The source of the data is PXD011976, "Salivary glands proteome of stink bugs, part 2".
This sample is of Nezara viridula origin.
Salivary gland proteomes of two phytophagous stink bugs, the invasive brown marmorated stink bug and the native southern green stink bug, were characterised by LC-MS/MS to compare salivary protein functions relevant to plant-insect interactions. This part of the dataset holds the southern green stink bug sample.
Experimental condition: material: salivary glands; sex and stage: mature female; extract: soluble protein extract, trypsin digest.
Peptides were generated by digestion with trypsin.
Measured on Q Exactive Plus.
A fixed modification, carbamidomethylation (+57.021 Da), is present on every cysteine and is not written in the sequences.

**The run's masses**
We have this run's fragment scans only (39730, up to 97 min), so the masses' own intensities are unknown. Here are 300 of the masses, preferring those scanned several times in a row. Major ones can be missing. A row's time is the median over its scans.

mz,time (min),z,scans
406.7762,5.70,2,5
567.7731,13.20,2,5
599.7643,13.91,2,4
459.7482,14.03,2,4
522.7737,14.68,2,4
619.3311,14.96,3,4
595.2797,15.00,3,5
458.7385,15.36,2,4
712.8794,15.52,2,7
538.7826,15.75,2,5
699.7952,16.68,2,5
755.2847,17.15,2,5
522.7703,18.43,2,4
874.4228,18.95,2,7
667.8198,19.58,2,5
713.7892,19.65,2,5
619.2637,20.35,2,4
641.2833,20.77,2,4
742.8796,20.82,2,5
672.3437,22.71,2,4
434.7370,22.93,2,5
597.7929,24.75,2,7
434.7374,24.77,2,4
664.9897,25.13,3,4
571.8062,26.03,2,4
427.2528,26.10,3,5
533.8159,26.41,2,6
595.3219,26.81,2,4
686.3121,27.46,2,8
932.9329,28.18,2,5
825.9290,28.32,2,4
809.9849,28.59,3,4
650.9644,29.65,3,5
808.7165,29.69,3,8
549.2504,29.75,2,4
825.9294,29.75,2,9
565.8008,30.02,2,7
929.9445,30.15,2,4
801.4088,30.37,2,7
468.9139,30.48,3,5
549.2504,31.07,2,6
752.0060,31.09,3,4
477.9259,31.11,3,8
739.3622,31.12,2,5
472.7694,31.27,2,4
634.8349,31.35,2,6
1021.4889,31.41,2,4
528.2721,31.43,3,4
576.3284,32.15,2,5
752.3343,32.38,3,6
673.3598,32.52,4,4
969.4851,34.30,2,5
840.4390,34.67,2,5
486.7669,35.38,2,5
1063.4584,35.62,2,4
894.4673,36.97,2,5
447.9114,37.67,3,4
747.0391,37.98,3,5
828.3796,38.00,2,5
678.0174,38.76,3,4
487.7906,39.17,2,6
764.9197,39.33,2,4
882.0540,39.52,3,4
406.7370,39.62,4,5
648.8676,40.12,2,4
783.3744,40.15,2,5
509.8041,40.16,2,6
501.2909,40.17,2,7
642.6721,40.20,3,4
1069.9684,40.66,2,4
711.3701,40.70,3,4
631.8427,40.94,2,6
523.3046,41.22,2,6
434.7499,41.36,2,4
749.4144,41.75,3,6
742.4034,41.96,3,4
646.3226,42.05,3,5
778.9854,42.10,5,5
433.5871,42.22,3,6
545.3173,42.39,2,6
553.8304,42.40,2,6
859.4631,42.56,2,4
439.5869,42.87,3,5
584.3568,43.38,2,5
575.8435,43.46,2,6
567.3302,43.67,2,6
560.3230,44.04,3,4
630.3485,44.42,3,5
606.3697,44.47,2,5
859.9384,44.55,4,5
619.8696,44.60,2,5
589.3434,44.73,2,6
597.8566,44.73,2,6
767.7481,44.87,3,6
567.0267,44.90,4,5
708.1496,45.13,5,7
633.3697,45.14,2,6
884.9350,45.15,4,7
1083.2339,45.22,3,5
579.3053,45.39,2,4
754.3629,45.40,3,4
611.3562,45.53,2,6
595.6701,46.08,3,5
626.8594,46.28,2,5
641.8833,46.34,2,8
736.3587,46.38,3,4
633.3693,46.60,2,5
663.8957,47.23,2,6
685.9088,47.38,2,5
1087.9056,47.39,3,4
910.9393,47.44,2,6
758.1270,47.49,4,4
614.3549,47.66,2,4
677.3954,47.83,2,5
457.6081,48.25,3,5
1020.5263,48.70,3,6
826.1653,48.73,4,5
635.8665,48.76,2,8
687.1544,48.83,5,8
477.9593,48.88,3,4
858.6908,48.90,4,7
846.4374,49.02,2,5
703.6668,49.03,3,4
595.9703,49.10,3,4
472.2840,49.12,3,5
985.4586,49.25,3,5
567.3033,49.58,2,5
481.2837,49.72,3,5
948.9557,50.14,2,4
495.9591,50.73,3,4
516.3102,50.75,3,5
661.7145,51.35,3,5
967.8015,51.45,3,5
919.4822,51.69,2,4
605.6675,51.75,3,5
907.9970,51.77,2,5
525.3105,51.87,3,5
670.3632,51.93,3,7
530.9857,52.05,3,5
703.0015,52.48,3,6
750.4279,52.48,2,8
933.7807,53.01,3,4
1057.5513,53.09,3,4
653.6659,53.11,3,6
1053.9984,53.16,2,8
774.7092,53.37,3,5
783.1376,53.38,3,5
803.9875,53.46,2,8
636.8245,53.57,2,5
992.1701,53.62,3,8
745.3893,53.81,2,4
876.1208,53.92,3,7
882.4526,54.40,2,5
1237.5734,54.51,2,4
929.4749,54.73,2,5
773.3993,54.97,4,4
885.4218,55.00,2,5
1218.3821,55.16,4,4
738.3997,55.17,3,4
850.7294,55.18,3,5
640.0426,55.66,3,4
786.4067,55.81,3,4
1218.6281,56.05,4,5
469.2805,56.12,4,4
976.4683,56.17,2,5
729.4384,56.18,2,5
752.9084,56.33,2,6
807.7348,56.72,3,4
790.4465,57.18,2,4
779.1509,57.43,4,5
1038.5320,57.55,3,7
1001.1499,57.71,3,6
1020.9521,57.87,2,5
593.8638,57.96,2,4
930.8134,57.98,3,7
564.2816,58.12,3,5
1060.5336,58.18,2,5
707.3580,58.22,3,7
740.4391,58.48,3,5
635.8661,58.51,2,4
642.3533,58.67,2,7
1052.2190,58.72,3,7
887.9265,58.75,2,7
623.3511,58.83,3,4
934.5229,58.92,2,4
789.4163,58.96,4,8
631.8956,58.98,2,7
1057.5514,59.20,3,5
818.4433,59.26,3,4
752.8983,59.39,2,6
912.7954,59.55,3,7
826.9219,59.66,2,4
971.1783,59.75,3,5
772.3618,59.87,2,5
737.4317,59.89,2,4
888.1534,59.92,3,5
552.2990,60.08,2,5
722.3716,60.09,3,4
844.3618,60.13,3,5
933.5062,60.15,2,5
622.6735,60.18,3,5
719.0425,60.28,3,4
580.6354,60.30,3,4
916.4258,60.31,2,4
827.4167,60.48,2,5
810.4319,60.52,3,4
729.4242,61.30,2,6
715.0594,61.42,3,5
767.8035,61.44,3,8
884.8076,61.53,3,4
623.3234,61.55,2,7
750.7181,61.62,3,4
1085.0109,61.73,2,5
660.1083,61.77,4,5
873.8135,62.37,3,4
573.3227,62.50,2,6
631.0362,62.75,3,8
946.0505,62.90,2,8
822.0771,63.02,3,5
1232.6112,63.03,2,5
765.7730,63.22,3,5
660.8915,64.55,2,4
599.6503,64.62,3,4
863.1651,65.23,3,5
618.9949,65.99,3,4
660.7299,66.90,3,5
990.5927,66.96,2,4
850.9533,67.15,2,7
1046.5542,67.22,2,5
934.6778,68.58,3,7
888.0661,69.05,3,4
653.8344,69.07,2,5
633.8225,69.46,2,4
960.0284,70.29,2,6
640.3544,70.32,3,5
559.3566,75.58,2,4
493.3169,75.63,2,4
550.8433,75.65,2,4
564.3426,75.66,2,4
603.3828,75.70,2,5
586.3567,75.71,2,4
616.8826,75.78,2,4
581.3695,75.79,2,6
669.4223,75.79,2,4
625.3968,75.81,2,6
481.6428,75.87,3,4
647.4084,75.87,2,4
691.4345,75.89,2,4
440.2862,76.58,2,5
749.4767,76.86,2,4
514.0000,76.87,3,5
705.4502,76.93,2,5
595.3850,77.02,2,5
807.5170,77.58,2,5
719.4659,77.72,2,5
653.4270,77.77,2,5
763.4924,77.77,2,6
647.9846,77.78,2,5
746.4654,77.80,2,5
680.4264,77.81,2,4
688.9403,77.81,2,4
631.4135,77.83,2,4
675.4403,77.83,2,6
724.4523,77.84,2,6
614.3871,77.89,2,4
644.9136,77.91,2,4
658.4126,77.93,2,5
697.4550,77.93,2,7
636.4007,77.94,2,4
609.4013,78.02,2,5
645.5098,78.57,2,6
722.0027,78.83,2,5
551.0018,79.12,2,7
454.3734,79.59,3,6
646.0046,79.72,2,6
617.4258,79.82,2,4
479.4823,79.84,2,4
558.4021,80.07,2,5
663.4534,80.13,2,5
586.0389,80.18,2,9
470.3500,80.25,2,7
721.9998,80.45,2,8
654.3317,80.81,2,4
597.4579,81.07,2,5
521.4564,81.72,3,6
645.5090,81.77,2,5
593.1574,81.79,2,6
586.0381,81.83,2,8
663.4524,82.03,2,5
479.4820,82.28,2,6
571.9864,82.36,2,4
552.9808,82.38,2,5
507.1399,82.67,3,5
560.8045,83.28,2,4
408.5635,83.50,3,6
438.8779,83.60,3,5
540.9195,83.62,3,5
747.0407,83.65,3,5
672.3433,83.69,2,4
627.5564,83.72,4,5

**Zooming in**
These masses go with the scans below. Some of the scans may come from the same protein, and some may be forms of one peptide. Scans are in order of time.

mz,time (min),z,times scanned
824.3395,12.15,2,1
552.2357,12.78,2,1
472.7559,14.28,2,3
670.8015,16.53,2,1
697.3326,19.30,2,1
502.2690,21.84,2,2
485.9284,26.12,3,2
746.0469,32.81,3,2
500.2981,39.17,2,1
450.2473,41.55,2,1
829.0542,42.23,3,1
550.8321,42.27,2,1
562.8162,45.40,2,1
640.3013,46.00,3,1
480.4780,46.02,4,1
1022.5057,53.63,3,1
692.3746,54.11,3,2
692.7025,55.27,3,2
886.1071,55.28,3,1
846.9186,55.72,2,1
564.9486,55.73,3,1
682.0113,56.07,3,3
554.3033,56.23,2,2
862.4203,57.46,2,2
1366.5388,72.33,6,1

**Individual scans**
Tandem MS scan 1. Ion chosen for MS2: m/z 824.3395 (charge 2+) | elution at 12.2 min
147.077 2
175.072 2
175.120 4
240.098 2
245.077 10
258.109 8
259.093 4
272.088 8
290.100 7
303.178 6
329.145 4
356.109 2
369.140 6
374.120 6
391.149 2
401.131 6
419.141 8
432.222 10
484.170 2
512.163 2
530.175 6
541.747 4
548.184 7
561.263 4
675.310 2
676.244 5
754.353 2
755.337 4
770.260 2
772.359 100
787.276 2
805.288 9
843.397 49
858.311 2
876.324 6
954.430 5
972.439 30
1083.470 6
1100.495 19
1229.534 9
Rank 1: SSDEEQEAPNEEQR
Match probability: 99%
Source protein: DDRGK domain-containing protein 1 (NEZAVI_LOCUS8105, A0A9P0MMP6)
Explained peaks:
147.08	a2
175.07	b2
175.12	y1
240.10	int EQ-H2O
245.08	int DE
258.11	int EQ
259.09	int EE
272.09	b3-H2O
290.10	b3
303.18	y2
329.15	int QEA
356.11	int DEE-H2O
374.12	int DEE
391.15	a4
401.13	b4-H2O
419.14	b4
432.22	y3
530.18	b5-H2O
541.75	y9-H2O^2+
548.18	b5
561.26	y4
675.31	y5
676.24	b6
754.35	y6-H2O
755.34	y6-NH3
772.36	y6
787.28	b7-H2O
805.29	b7
843.40	y7
858.31	b8-H2O
876.32	b8
954.43	y8-H2O
972.44	y8
1083.47	y9-NH3
1100.50	y9
1229.53	y10

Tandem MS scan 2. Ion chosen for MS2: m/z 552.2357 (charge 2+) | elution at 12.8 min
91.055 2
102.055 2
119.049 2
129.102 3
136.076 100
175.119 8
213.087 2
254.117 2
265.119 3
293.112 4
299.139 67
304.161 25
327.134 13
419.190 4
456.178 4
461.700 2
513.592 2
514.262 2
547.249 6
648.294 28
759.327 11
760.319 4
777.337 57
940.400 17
Rank 1: YYETQDER
Match probability: 99%
Source protein: Rab proteins geranylgeranyltransferase component A (NEZAVI_LOCUS7617, A0A9P0H9H1)
Explained peaks:
102.06	Imm-E
136.08	Imm-Y
175.12	y1
265.12	y4-H2O^2+
293.11	int YE
299.14	a2
304.16	y2
327.13	b2
419.19	y3
456.18	b3
461.70	y7-H2O^2+
547.25	y4
648.29	y5
759.33	y6-H2O
777.34	y6
940.40	y7

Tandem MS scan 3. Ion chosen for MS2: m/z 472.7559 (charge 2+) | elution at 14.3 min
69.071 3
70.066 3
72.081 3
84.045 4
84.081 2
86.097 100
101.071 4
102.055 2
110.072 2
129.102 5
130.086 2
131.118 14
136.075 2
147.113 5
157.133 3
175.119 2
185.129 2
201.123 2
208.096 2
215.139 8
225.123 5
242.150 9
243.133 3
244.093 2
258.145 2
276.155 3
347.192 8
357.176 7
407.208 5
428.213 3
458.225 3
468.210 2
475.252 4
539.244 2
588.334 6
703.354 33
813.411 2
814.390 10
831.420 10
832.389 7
Rank 1: IQDLQAEK
Match probability: 99%
Source protein: DDRGK domain-containing protein 1 (NEZAVI_LOCUS8105, A0A9P0MMP6)
Explained peaks:
84.05	Imm-E-H2O
84.08	Imm-K-NH3
86.10	Imm-L/I
101.07	Imm-Q
102.06	Imm-E
129.10	y1-H2O
130.09	y1-NH3
147.11	y1
225.12	b2-NH3
242.15	b2
244.09	int QD
258.15	y2-H2O
276.16	y2
347.19	y3
357.18	b3
407.21	y7-H2O^2+
428.21	int DLQA
458.23	y4-NH3
475.25	y4
588.33	y5
813.41	y7-H2O
814.39	y7-NH3
831.42	y7

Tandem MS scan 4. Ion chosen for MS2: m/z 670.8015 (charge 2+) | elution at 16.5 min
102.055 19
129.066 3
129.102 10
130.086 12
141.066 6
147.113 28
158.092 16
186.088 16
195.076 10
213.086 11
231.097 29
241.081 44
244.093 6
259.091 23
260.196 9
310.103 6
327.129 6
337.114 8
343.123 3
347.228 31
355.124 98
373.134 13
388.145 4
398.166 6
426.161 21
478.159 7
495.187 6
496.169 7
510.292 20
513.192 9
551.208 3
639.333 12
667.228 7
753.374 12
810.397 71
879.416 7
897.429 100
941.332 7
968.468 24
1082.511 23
Rank 1: EENASGNEYSIK
Match probability: 99%
Source protein: Rab proteins geranylgeranyltransferase component A (NEZAVI_LOCUS7617, A0A9P0H9H1)
Explained peaks:
102.06	a1
129.10	y1-H2O
130.09	y1-NH3
147.11	y1
158.09	int NA-CO
186.09	int NA
231.10	a2
241.08	b2-H2O
244.09	int EN
259.09	b2
260.20	y2
347.23	y3
355.12	b3-H2O
373.13	b3
388.15	int SGNE
426.16	b4-H2O
510.29	y4
513.19	b5-H2O
639.33	y5
753.37	y6
810.40	y7
879.42	y8-H2O
897.43	y8
968.47	y9
1082.51	y10

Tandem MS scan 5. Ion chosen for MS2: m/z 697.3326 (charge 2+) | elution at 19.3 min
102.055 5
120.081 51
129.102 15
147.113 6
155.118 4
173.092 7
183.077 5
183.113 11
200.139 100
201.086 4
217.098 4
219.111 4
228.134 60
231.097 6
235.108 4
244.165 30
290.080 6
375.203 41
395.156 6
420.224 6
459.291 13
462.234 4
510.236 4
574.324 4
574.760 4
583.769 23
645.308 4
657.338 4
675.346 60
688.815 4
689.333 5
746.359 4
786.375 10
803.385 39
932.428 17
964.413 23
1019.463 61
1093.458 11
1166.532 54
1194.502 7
Rank 1: NLFSEGGDDSKPK
Match probability: 99%
Source protein: Rab proteins geranylgeranyltransferase component A (NEZAVI_LOCUS7617, A0A9P0H9H1)
Explained peaks:
102.06	Imm-E
120.08	Imm-F
129.10	y1-H2O
147.11	y1
200.14	a2
217.10	int FS-H2O
228.13	b2
235.11	int FS
244.17	y2
375.20	b3
459.29	y4
462.23	b4
510.24	y10^2+
574.32	y5
574.76	y11-H2O^2+
583.77	y11^2+
688.82	p-NH3^2+
746.36	y7
803.39	y8
932.43	y9
1019.46	y10
1166.53	y11

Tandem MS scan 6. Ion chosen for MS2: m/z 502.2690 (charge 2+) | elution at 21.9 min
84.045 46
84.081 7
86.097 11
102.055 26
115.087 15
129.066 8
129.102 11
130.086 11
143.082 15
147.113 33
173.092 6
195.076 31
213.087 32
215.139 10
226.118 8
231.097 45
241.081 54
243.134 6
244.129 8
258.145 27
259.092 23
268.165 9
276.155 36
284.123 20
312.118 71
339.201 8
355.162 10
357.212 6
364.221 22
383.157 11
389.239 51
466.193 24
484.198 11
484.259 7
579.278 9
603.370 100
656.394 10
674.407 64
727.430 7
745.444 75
Rank 1: EEVLSGIEK
Match probability: 25%
Alternatives: KEVLEEEK (25%)
Explained peaks (first sequence):
84.05	Imm-E-H2O
84.08	Imm-K-NH3
86.10	Imm-L/I
102.06	a1
129.10	y1-H2O
130.09	y1-NH3
147.11	y1
215.14	int IE-CO
231.10	a2
241.08	b2-H2O
243.13	int IE
258.15	y2-H2O
259.09	b2
276.16	y2
357.21	int VLSG
364.22	y7-H2O^2+
389.24	y3
727.43	y7-H2O
745.44	y7

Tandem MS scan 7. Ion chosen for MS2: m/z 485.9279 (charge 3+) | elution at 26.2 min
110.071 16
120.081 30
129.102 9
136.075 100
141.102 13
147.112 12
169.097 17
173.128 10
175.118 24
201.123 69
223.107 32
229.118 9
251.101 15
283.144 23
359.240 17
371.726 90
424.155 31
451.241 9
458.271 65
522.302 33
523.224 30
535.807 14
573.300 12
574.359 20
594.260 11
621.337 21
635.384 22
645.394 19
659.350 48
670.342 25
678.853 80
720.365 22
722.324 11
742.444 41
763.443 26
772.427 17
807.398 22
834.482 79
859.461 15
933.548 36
Rank 1: unknown

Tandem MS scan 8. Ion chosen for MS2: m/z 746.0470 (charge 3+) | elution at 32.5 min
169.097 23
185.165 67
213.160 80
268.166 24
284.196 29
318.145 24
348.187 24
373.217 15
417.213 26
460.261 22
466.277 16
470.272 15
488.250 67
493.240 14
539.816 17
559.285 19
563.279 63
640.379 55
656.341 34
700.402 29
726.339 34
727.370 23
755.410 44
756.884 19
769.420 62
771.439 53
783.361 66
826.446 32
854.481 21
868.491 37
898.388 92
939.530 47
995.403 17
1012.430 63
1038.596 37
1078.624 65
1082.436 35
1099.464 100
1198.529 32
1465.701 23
Rank 1: no reliable match

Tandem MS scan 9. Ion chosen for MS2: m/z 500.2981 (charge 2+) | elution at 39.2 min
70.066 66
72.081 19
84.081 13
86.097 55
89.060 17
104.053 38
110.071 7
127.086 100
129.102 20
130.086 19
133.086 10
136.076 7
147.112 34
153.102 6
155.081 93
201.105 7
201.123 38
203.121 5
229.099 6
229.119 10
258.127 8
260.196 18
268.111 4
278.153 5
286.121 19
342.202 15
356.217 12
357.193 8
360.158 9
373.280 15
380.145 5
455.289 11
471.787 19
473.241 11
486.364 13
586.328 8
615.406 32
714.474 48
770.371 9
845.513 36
Rank 1: GPMVEILIK
Match probability: 99%
Source protein: Rab proteins geranylgeranyltransferase component A (NEZAVI_LOCUS7617, A0A9P0H9H1)
Explained peaks:
70.07	Imm-P
72.08	Imm-V
84.08	Imm-K-NH3
86.10	Imm-L/I
104.05	Imm-M
127.09	a2
129.10	y1-H2O
130.09	y1-NH3
147.11	y1
155.08	b2
201.11	int PM-CO
201.12	int VE-CO
229.10	int PM
229.12	int VE
258.13	a3
260.20	y2
268.11	b3-H2O
286.12	b3
342.20	int VEI
356.22	int EIL
360.16	int MVE
373.28	y3
455.29	int VEIL
471.79	y8^2+
473.24	int MVEI
486.36	y4
615.41	y5
714.47	y6
845.51	y7

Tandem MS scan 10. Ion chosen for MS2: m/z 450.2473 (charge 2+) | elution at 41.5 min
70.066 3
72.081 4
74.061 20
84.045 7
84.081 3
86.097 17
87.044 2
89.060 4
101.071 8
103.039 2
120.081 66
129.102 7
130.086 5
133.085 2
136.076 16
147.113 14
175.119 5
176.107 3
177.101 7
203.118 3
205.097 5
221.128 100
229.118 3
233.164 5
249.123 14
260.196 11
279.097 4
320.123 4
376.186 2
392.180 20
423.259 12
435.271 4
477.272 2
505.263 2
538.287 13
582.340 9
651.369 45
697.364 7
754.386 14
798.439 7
Rank 1: TFLDYLK
Match probability: 99%
Source protein: Rab proteins geranylgeranyltransferase component A (NEZAVI_LOCUS7617, A0A9P0H9H1)
Explained peaks:
74.06	a1
84.08	Imm-K-NH3
86.10	Imm-L/I
120.08	Imm-F
129.10	y1-H2O
130.09	y1-NH3
136.08	Imm-Y
147.11	y1
221.13	a2
229.12	int LD
249.12	b2
260.20	y2
279.10	int DY
376.19	int FLD
392.18	int LDY
423.26	y3
505.26	int LDYL
538.29	y4
651.37	y5
798.44	y6
Probably co-isolated: FGDFFIR (2+, m/z 451.23): y1 175.12, b2 205.10, b3 320.12, y3 435.27, y4 582.34, y5 697.36, y6 754.39

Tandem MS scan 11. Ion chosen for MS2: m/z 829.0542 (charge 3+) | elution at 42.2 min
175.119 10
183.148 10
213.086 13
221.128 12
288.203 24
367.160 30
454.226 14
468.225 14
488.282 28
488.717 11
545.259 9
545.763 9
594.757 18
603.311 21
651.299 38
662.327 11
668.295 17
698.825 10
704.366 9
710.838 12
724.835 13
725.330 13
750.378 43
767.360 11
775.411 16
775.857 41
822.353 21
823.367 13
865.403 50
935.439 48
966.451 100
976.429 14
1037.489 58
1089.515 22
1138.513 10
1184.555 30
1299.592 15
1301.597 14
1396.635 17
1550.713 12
Rank 1: LPENIHACPGPDFATDFDAEIR
Match probability: 99%
Source protein: Rab proteins geranylgeranyltransferase component A (NEZAVI_LOCUS7617, A0A9P0H9H1)
Explained peaks:
175.12	y1
183.15	a2
213.09	int PD
288.20	y2
367.16	int PGPD
454.23	b4
468.23	b8^2+
488.28	y4
545.26	b10^2+
545.76	b10^2+ isotope
603.31	y5
651.30	b12^2+
662.33	int PENIHA
698.83	y12^2+
704.37	b6
724.84	b13^2+
725.33	b13^2+ isotope
750.38	y6
775.41	b7
775.86	y14^2+
823.37	p-NH3^3+
865.40	y7
935.44	b8
966.45	y8
1037.49	y9
1089.52	b10
1184.56	y10
1299.59	y11
1301.60	b12
1396.64	y12
1550.71	y14

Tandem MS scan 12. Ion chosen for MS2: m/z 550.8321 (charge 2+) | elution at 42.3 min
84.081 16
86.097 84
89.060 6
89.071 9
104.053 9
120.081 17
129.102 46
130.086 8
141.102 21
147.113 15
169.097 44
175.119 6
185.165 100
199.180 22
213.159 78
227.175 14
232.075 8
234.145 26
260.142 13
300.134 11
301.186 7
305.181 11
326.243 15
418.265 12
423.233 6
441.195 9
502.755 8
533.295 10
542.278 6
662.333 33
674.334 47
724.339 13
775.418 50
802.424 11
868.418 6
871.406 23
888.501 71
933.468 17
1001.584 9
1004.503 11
Rank 1: VLLLEDLASK
Match probability: 99%
Source protein: DDRGK domain-containing protein 1 (NEZAVI_LOCUS8105, A0A9P0MMP6)
Explained peaks:
84.08	Imm-K-NH3
86.10	Imm-L/I
129.10	y1-H2O
130.09	y1-NH3
147.11	y1
185.17	a2
199.18	int LL-CO
213.16	b2
227.18	int LL
234.15	y2
305.18	y3
326.24	b3
418.27	y4
533.30	y5
662.33	y6
775.42	y7
888.50	y8
1001.58	y9

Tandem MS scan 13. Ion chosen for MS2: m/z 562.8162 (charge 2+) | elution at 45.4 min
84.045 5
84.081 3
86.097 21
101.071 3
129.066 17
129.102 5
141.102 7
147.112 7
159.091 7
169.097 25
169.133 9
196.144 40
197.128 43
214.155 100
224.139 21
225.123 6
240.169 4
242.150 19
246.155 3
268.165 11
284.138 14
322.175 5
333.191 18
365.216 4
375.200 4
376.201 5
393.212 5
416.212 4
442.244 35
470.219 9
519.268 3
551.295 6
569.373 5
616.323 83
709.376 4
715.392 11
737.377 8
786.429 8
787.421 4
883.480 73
Rank 1: QIPAVPWWK
Match probability: 99%
Source protein: Thioredoxin-related transmembrane protein 1 (NEZAVI_LOCUS230, A0A9P0H1C7)
Explained peaks:
84.05	Imm-Q-NH3
84.08	Imm-K-NH3
86.10	Imm-L/I
101.07	a1
129.10	y1-H2O
141.10	int PA-CO
147.11	y1
159.09	Imm-W
169.10	int PA
169.13	int VP-CO
197.13	int VP
214.16	a2
224.14	b2-H2O
225.12	b2-NH3
242.15	b2
268.17	int PAV
284.14	int PW
322.18	b3-NH3
333.19	y2
365.22	int PAVP
393.21	b4-NH3
442.24	y7^2+
470.22	int PWW
519.27	y3
551.30	int PAVPW
616.32	y4
715.39	y5
737.38	int PAVPWW
786.43	y6
883.48	y7

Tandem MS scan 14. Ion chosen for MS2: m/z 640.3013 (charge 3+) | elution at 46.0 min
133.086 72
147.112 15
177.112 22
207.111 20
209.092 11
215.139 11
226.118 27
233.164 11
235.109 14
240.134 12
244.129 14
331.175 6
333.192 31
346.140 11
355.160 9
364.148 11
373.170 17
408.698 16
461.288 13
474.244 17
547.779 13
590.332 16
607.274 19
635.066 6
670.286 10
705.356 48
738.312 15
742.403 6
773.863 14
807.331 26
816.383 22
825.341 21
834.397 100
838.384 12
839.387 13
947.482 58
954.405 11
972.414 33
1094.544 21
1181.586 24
Rank 1: DKESFMSFIEDEKWK
Match probability: 99%
Source protein: Thioredoxin-related transmembrane protein 1 (NEZAVI_LOCUS230, A0A9P0H1C7)
Explained peaks:
147.11	y1
207.11	int SF-CO
226.12	b2-H2O
235.11	int SF
244.13	b2
333.19	y2
346.14	int ESF-H2O
355.16	b3-H2O
364.15	int ESF
373.17	b3
408.70	y6-H2O^2+
461.29	y3
474.24	y7^2+
547.78	y8^2+
590.33	y4
607.27	b5
705.36	y5
738.31	b6
773.86	y12^2+
807.33	b7-H2O
816.38	y6-H2O
825.34	b7
834.40	y6
838.38	y13^2+
947.48	y7
954.41	b8-H2O
972.41	b8
1094.54	y8
1181.59	y9

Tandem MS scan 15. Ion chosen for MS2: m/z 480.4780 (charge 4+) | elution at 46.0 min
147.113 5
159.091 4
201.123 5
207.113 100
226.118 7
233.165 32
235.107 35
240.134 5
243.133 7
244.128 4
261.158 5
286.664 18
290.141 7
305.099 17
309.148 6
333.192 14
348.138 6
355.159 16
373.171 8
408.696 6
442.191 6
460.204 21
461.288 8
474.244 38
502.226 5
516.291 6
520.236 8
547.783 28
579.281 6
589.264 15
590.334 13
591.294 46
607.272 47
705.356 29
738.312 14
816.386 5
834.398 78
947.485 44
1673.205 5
The same neutral mass as scan 14, in a different charge state and at about the same time. The peaks in common include that scan's y2, y3, y4, y5, y6, y7, y7^2+ and y8^2+.
Rank 1: DKESFMSFIEDEKWK
Match probability: 99%
Source protein: Thioredoxin-related transmembrane protein 1 (NEZAVI_LOCUS230, A0A9P0H1C7)
Explained peaks:
147.11	y1
159.09	Imm-W
207.11	int SF-CO
226.12	b2-H2O
233.17	int FI-CO
235.11	int SF
243.13	int IE
244.13	b2
261.16	int FI
286.66	y4-H2O^2+
333.19	y2
355.16	b3-H2O
373.17	b3
408.70	y6-H2O^2+
442.19	b4-H2O
460.20	b4
461.29	y3
474.24	y7^2+
547.78	y8^2+
579.28	a5
589.26	b5-H2O
590.33	y4
591.29	y9^2+
607.27	b5
705.36	y5
738.31	b6
816.39	y6-H2O
834.40	y6
947.49	y7

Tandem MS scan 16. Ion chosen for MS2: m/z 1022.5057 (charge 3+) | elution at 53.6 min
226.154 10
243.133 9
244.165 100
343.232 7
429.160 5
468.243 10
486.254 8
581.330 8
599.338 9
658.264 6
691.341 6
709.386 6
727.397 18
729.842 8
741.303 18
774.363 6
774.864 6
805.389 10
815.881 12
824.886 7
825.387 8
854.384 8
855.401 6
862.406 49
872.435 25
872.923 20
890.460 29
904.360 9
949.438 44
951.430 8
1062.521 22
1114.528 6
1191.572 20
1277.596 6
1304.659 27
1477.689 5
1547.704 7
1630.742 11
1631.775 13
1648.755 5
Rank 1: EGVSLLQYPTDDSAATILELSGNTCSVPK
Match probability: 99%
Source protein: Rab proteins geranylgeranyltransferase component A (NEZAVI_LOCUS7617, A0A9P0H9H1)
Explained peaks:
226.15	y2-H2O
243.13	int LE
244.17	y2
343.23	y3
429.16	int PTDD
468.24	b5-H2O
486.25	b5
581.33	b6-H2O
599.34	b6
691.34	y6
709.39	b7-H2O
727.40	b7
805.39	y7
862.41	y8
890.46	b8
949.44	y9
1062.52	y10
1191.57	y11
1304.66	y12
1547.70	b15
1630.74	b16-H2O
1648.76	b16

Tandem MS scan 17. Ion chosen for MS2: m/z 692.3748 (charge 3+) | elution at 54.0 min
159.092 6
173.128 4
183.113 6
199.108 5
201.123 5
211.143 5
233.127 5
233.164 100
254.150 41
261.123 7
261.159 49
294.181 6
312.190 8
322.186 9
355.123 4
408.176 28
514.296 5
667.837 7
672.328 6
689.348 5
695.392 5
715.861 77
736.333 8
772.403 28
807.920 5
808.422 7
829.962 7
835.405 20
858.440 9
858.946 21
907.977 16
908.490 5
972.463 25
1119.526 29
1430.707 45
Rank 1: FIVTALPTIFHVNNGEFR
Match probability: 99%
Source protein: Thioredoxin-related transmembrane protein 1 (NEZAVI_LOCUS230, A0A9P0H1C7)
Explained peaks:
173.13	int VT-CO
183.11	int VT-H2O
199.11	int PT
201.12	int VT
211.14	int LP
233.16	a2
261.16	b2
294.18	int LPT-H2O
312.19	int LPT
322.19	y2
514.30	b5-H2O
715.86	y12^2+
736.33	y6
772.40	y13^2+
807.92	y14^2+
808.42	y14^2+ isotope
835.41	y7
858.44	y15^2+
907.98	y16^2+
972.46	y8
1119.53	y9
1430.71	y12

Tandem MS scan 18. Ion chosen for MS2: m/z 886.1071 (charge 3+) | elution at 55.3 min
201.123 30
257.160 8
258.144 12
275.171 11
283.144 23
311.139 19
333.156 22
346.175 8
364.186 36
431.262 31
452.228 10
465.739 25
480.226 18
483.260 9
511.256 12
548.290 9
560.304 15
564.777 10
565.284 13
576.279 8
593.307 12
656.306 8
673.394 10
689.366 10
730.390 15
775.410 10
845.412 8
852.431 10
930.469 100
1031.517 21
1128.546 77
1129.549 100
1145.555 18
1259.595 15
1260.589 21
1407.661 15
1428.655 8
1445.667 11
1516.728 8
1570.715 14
Rank 1: FANFILYSIAAGDQNTPCLEGVQK
Match probability: 99%
Source protein: Rab proteins geranylgeranyltransferase component A (NEZAVI_LOCUS7617, A0A9P0H9H1)
Explained peaks:
201.12	int SI
257.16	y2-H2O
258.14	y2-NH3
275.17	y2
333.16	b3
346.18	int LYS-H2O
364.19	int LYS
431.26	y4
452.23	a4
465.74	y8^2+
480.23	b4
560.30	y5
564.78	y10-NH3^2+
576.28	b5-NH3
593.31	b5
656.31	int PCLEGV
673.39	y6
689.37	b6-NH3
852.43	b7-NH3
930.47	y8
1031.52	y9
1145.56	y10
1445.67	y13
1570.72	y15-NH3

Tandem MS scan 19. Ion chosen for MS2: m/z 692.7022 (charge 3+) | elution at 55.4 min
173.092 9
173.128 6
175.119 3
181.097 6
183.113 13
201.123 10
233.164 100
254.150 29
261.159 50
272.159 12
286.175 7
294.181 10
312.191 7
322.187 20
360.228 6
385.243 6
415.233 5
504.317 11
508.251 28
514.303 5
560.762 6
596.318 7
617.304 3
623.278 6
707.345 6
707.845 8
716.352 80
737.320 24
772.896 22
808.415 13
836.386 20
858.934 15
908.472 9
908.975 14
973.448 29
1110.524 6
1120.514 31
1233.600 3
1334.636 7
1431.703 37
Against scan 17, this peptide measures about 0.98 Da heavier. The peaks in common include that scan's b2 and y2. Shifted by that mass: that scan's y6 to 737.32, y7 to 836.39, y8 to 973.45, y9 to 1120.51, y12 to 1431.70.
Rank 1: FIVTALPTIFHVNN(deam)GEFR
Match probability: 99%
Source protein: Thioredoxin-related transmembrane protein 1 (NEZAVI_LOCUS230, A0A9P0H1C7)
Explained peaks:
173.09	int TA
173.13	int VT-CO
175.12	y1
183.11	int VT-H2O
201.12	int VT
233.16	a2
254.15	int VTA-H2O
261.16	b2
272.16	int VTA
286.18	int TAL
294.18	int LPT-H2O
312.19	int LPT
322.19	y2
360.23	b3
385.24	int IVTA
508.25	y4
514.30	b5-H2O
560.76	y9^2+
596.32	int PTIFH
617.30	y10^2+
623.28	y5
707.35	y12-H2O^2+
707.85	y12-NH3^2+
716.35	y12^2+
737.32	y6
772.90	y13^2+
808.42	y14^2+
836.39	y7
858.93	y15^2+
908.47	y16^2+
908.98	y16^2+ isotope
973.45	y8
1120.51	y9
1233.60	y10
1334.64	y11
1431.70	y12

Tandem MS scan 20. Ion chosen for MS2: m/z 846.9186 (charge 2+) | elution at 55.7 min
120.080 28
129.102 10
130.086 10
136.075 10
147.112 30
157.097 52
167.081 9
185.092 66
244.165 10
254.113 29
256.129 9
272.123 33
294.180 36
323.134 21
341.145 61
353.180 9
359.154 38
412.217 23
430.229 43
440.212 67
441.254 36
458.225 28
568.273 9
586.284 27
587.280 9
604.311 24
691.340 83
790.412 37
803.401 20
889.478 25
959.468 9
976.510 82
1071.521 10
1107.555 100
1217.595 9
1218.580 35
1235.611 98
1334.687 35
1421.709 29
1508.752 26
Rank 1: SPSSVQMSVVSYFFK
Match probability: 99%
Source protein: Thioredoxin-related transmembrane protein 1 (NEZAVI_LOCUS230, A0A9P0H1C7)
Explained peaks:
120.08	Imm-F
129.10	y1-H2O
130.09	y1-NH3
136.08	Imm-Y
147.11	y1
157.10	a2
167.08	b2-H2O
185.09	b2
254.11	b3-H2O
272.12	b3
294.18	y2
341.15	b4-H2O
359.15	b4
430.23	a5
440.21	b5-H2O
441.25	y3
458.23	b5
568.27	b6-H2O
586.28	b6
587.28	y4-NH3
604.31	y4
691.34	y5
790.41	y6
803.40	y14^2+
889.48	y7
976.51	y8
1071.52	b11-H2O
1107.56	y9
1217.60	y10-H2O
1218.58	y10-NH3
1235.61	y10
1334.69	y11
1421.71	y12
1508.75	y13

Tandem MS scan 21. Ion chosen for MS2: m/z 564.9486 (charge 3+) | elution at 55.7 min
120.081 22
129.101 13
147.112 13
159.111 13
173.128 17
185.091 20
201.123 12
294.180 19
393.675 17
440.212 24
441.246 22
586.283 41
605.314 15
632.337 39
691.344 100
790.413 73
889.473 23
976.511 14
Same neutral mass as scan 20, in a different charge state and at about the same time. Shared peaks include that scan's b6, y1, y2, y3, y5, y6, y7 and y8.
Rank 1: SPSSVQMSVVSYFFK
Match probability: 99%
Source protein: Thioredoxin-related transmembrane protein 1 (NEZAVI_LOCUS230, A0A9P0H1C7)
Explained peaks:
120.08	Imm-F
129.10	y1-H2O
147.11	y1
185.09	b2
294.18	y2
440.21	b5-H2O
441.25	y3
586.28	b6
691.34	y5
790.41	y6
889.47	y7
976.51	y8

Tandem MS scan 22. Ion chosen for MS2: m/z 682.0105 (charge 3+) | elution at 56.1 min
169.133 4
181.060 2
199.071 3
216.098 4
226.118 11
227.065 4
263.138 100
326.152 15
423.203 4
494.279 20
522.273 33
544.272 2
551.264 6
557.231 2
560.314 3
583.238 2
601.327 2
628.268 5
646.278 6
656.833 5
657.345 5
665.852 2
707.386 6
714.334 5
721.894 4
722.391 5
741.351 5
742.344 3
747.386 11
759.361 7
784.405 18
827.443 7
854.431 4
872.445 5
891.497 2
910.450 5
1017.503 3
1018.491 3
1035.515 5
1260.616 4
Rank 1: EDENLLQNFISHIQNTK with an M+1 precursor
Match probability: 80%
Source protein: DDRGK domain-containing protein 1 (NEZAVI_LOCUS8105, A0A9P0MMP6), if the peptide is right
Explained peaks:
227.07	b2-H2O
583.24	b5-H2O
601.33	y10^2+
656.83	y11-NH3^2+
714.33	b6
721.89	y12^2+
722.39	y6-H2O
827.44	y7

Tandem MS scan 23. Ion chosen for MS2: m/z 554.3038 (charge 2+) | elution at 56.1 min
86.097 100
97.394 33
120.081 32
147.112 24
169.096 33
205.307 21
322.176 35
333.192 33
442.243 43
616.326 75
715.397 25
Compared with scan 13, the neutral mass is about 17.02 Da lighter. Recurring here: that scan's y1, y2, y4, y5 and y7^2+.
Rank 1: (pyro)-QIPAVPWWK
Match probability: 99%
Source protein: Thioredoxin-related transmembrane protein 1 (NEZAVI_LOCUS230, A0A9P0H1C7)
Explained peaks:
86.10	Imm-L/I
147.11	y1
169.10	int PA
322.18	b3
333.19	y2
442.24	y7^2+
616.33	y4
715.40	y5

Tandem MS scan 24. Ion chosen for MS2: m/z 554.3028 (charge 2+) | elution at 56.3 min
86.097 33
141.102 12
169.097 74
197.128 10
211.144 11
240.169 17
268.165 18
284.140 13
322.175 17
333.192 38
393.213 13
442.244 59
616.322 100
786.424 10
The same precursor as scan 23 and at about the same time. Recurring here: that scan's b3, y2, y4 and y7^2+.
Rank 1: (pyro)-QIPAVPWWK
Match probability: 99%
Source protein: Thioredoxin-related transmembrane protein 1 (NEZAVI_LOCUS230, A0A9P0H1C7)
Explained peaks:
86.10	Imm-L/I
141.10	int PA-CO
169.10	int PA
197.13	a2
211.14	int IP
268.17	int PAV
284.14	int PW
322.18	b3
333.19	y2
393.21	b4
442.24	y7^2+
616.32	y4
786.42	y6

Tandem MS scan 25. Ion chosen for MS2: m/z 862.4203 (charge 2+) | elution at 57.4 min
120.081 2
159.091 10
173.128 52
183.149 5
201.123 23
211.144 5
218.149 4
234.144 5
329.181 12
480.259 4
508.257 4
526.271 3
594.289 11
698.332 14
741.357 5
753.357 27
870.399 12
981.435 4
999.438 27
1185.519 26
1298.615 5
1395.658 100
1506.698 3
Rank 1: SLQPLWEEFSSWSK
Match probability: 99%
Source protein: Thioredoxin-related transmembrane protein 1 (NEZAVI_LOCUS230, A0A9P0H1C7)
Explained peaks:
120.08	Imm-F
159.09	Imm-W
173.13	a2
183.15	int PL-CO
201.12	b2
211.14	int PL
234.14	y2
329.18	b3
594.29	y5
698.33	y11^2+
741.36	y6
753.36	y12-H2O^2+
870.40	y7
981.44	y8-H2O
999.44	y8
1185.52	y9
1298.62	y10
1395.66	y11
1506.70	y12-NH3

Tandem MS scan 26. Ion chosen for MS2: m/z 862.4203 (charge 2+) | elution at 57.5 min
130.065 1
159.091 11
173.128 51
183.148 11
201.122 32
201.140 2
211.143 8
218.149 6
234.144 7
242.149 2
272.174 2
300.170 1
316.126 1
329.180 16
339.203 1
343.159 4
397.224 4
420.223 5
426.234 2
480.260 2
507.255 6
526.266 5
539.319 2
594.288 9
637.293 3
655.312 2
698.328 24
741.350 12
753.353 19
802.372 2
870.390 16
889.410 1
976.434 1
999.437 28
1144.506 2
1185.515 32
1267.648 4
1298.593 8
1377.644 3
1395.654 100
The same precursor as scan 25 and at about the same time. The peaks in common include that scan's y5, y6, y7, y8, y9, y10, y11 and y11^2+.
Rank 1: SLQPLWEEFSSWSK
Match probability: 99%
Source protein: Thioredoxin-related transmembrane protein 1 (NEZAVI_LOCUS230, A0A9P0H1C7)
Explained peaks:
159.09	Imm-W
173.13	a2
183.15	int PL-CO
201.12	b2
211.14	int PL
234.14	y2
242.15	int LQ
272.17	int LW-CO
300.17	int LW
316.13	int WE
329.18	b3
339.20	int LQP
397.22	int PLW
420.22	y3
426.23	b4
507.26	y4
526.27	int PLWE
539.32	b5
594.29	y5
698.33	y11^2+
741.35	y6
753.35	y12-H2O^2+
802.37	int PLWEEF
870.39	y7
999.44	y8
1185.52	y9
1298.59	y10
1377.64	y11-H2O
1395.65	y11

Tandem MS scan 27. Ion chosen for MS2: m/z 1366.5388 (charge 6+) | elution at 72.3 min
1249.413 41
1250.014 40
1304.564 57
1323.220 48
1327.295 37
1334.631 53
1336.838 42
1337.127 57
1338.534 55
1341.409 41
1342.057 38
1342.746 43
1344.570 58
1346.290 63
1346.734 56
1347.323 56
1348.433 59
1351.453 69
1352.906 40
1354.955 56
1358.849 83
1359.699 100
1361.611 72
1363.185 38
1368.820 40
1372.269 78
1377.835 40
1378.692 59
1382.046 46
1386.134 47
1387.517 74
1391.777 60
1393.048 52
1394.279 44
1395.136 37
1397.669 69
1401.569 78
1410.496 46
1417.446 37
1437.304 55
Rank 1: not identified

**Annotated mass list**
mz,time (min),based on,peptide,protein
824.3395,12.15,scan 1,SSDEEQEAPNEEQR,DDRGK domain-containing protein 1 (A0A9P0MMP6)
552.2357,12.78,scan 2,YYETQDER,Rab proteins geranylgeranyltransferase component A (A0A9P0H9H1)
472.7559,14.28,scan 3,IQDLQAEK,DDRGK domain-containing protein 1 (A0A9P0MMP6)
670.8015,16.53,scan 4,EENASGNEYSIK,Rab proteins geranylgeranyltransferase component A (A0A9P0H9H1)
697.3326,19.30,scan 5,NLFSEGGDDSKPK,Rab proteins geranylgeranyltransferase component A (A0A9P0H9H1)
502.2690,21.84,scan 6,EEVLSGIEK (only a guess),-
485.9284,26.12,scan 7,no label,-
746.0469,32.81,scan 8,no label,-
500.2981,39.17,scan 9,GPMVEILIK,Rab proteins geranylgeranyltransferase component A (A0A9P0H9H1)
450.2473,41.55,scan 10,TFLDYLK,Rab proteins geranylgeranyltransferase component A (A0A9P0H9H1)
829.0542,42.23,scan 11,LPENIHACPGPDFATDFDAEIR,Rab proteins geranylgeranyltransferase component A (A0A9P0H9H1)
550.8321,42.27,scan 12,VLLLEDLASK,DDRGK domain-containing protein 1 (A0A9P0MMP6)
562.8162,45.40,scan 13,QIPAVPWWK,Thioredoxin-related transmembrane protein 1 (A0A9P0H1C7)
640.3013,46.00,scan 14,DKESFMSFIEDEKWK,Thioredoxin-related transmembrane protein 1 (A0A9P0H1C7)
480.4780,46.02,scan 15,DKESFMSFIEDEKWK,Thioredoxin-related transmembrane protein 1 (A0A9P0H1C7)
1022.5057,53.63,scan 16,EGVSLLQYPTDDSAATILELSGNTCSVPK,Rab proteins geranylgeranyltransferase component A (A0A9P0H9H1)
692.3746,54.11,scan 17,FIVTALPTIFHVNNGEFR,Thioredoxin-related transmembrane protein 1 (A0A9P0H1C7)
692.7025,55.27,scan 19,FIVTALPTIFHVNN(deam)GEFR,Thioredoxin-related transmembrane protein 1 (A0A9P0H1C7)
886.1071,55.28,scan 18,FANFILYSIAAGDQNTPCLEGVQK,Rab proteins geranylgeranyltransferase component A (A0A9P0H9H1)
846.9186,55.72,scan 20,SPSSVQMSVVSYFFK,Thioredoxin-related transmembrane protein 1 (A0A9P0H1C7)
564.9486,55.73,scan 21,SPSSVQMSVVSYFFK,Thioredoxin-related transmembrane protein 1 (A0A9P0H1C7)
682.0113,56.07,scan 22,EDENLLQNFISHIQNTK with an M+1 precursor (uncertain),"DDRGK domain-containing protein 1 (A0A9P0MMP6), if the peptide is right"
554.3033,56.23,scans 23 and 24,(pyro)-QIPAVPWWK,Thioredoxin-related transmembrane protein 1 (A0A9P0H1C7)
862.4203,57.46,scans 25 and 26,SLQPLWEEFSSWSK,Thioredoxin-related transmembrane protein 1 (A0A9P0H1C7)
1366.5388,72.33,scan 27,no label,-

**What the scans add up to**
- Scans 1, 3 and 12: 3 peptides of DDRGK domain-containing protein 1 (NEZAVI_LOCUS8105, A0A9P0MMP6). These scans cover residues 29-42, 188-197 and 209-216 of its 272 residues. Scan 22 may belong here too.
- Scans 2, 4, 5, 9, 10, 11, 16 and 18: 8 peptides of Rab proteins geranylgeranyltransferase component A (NEZAVI_LOCUS7617, A0A9P0H9H1). These scans cover residues 85-92, 117-128, 150-158, 229-235, 242-265, 372-400, 418-430 and 448-469 of its 509 residues.
- Scans 13, 14, 15, 17, 19, 20, 21, 23, 24, 25 and 26: 5 peptides of Thioredoxin-related transmembrane protein 1 (NEZAVI_LOCUS230, A0A9P0H1C7). These scans cover residues 57-70, 91-108 and 115-153 of its 254 residues.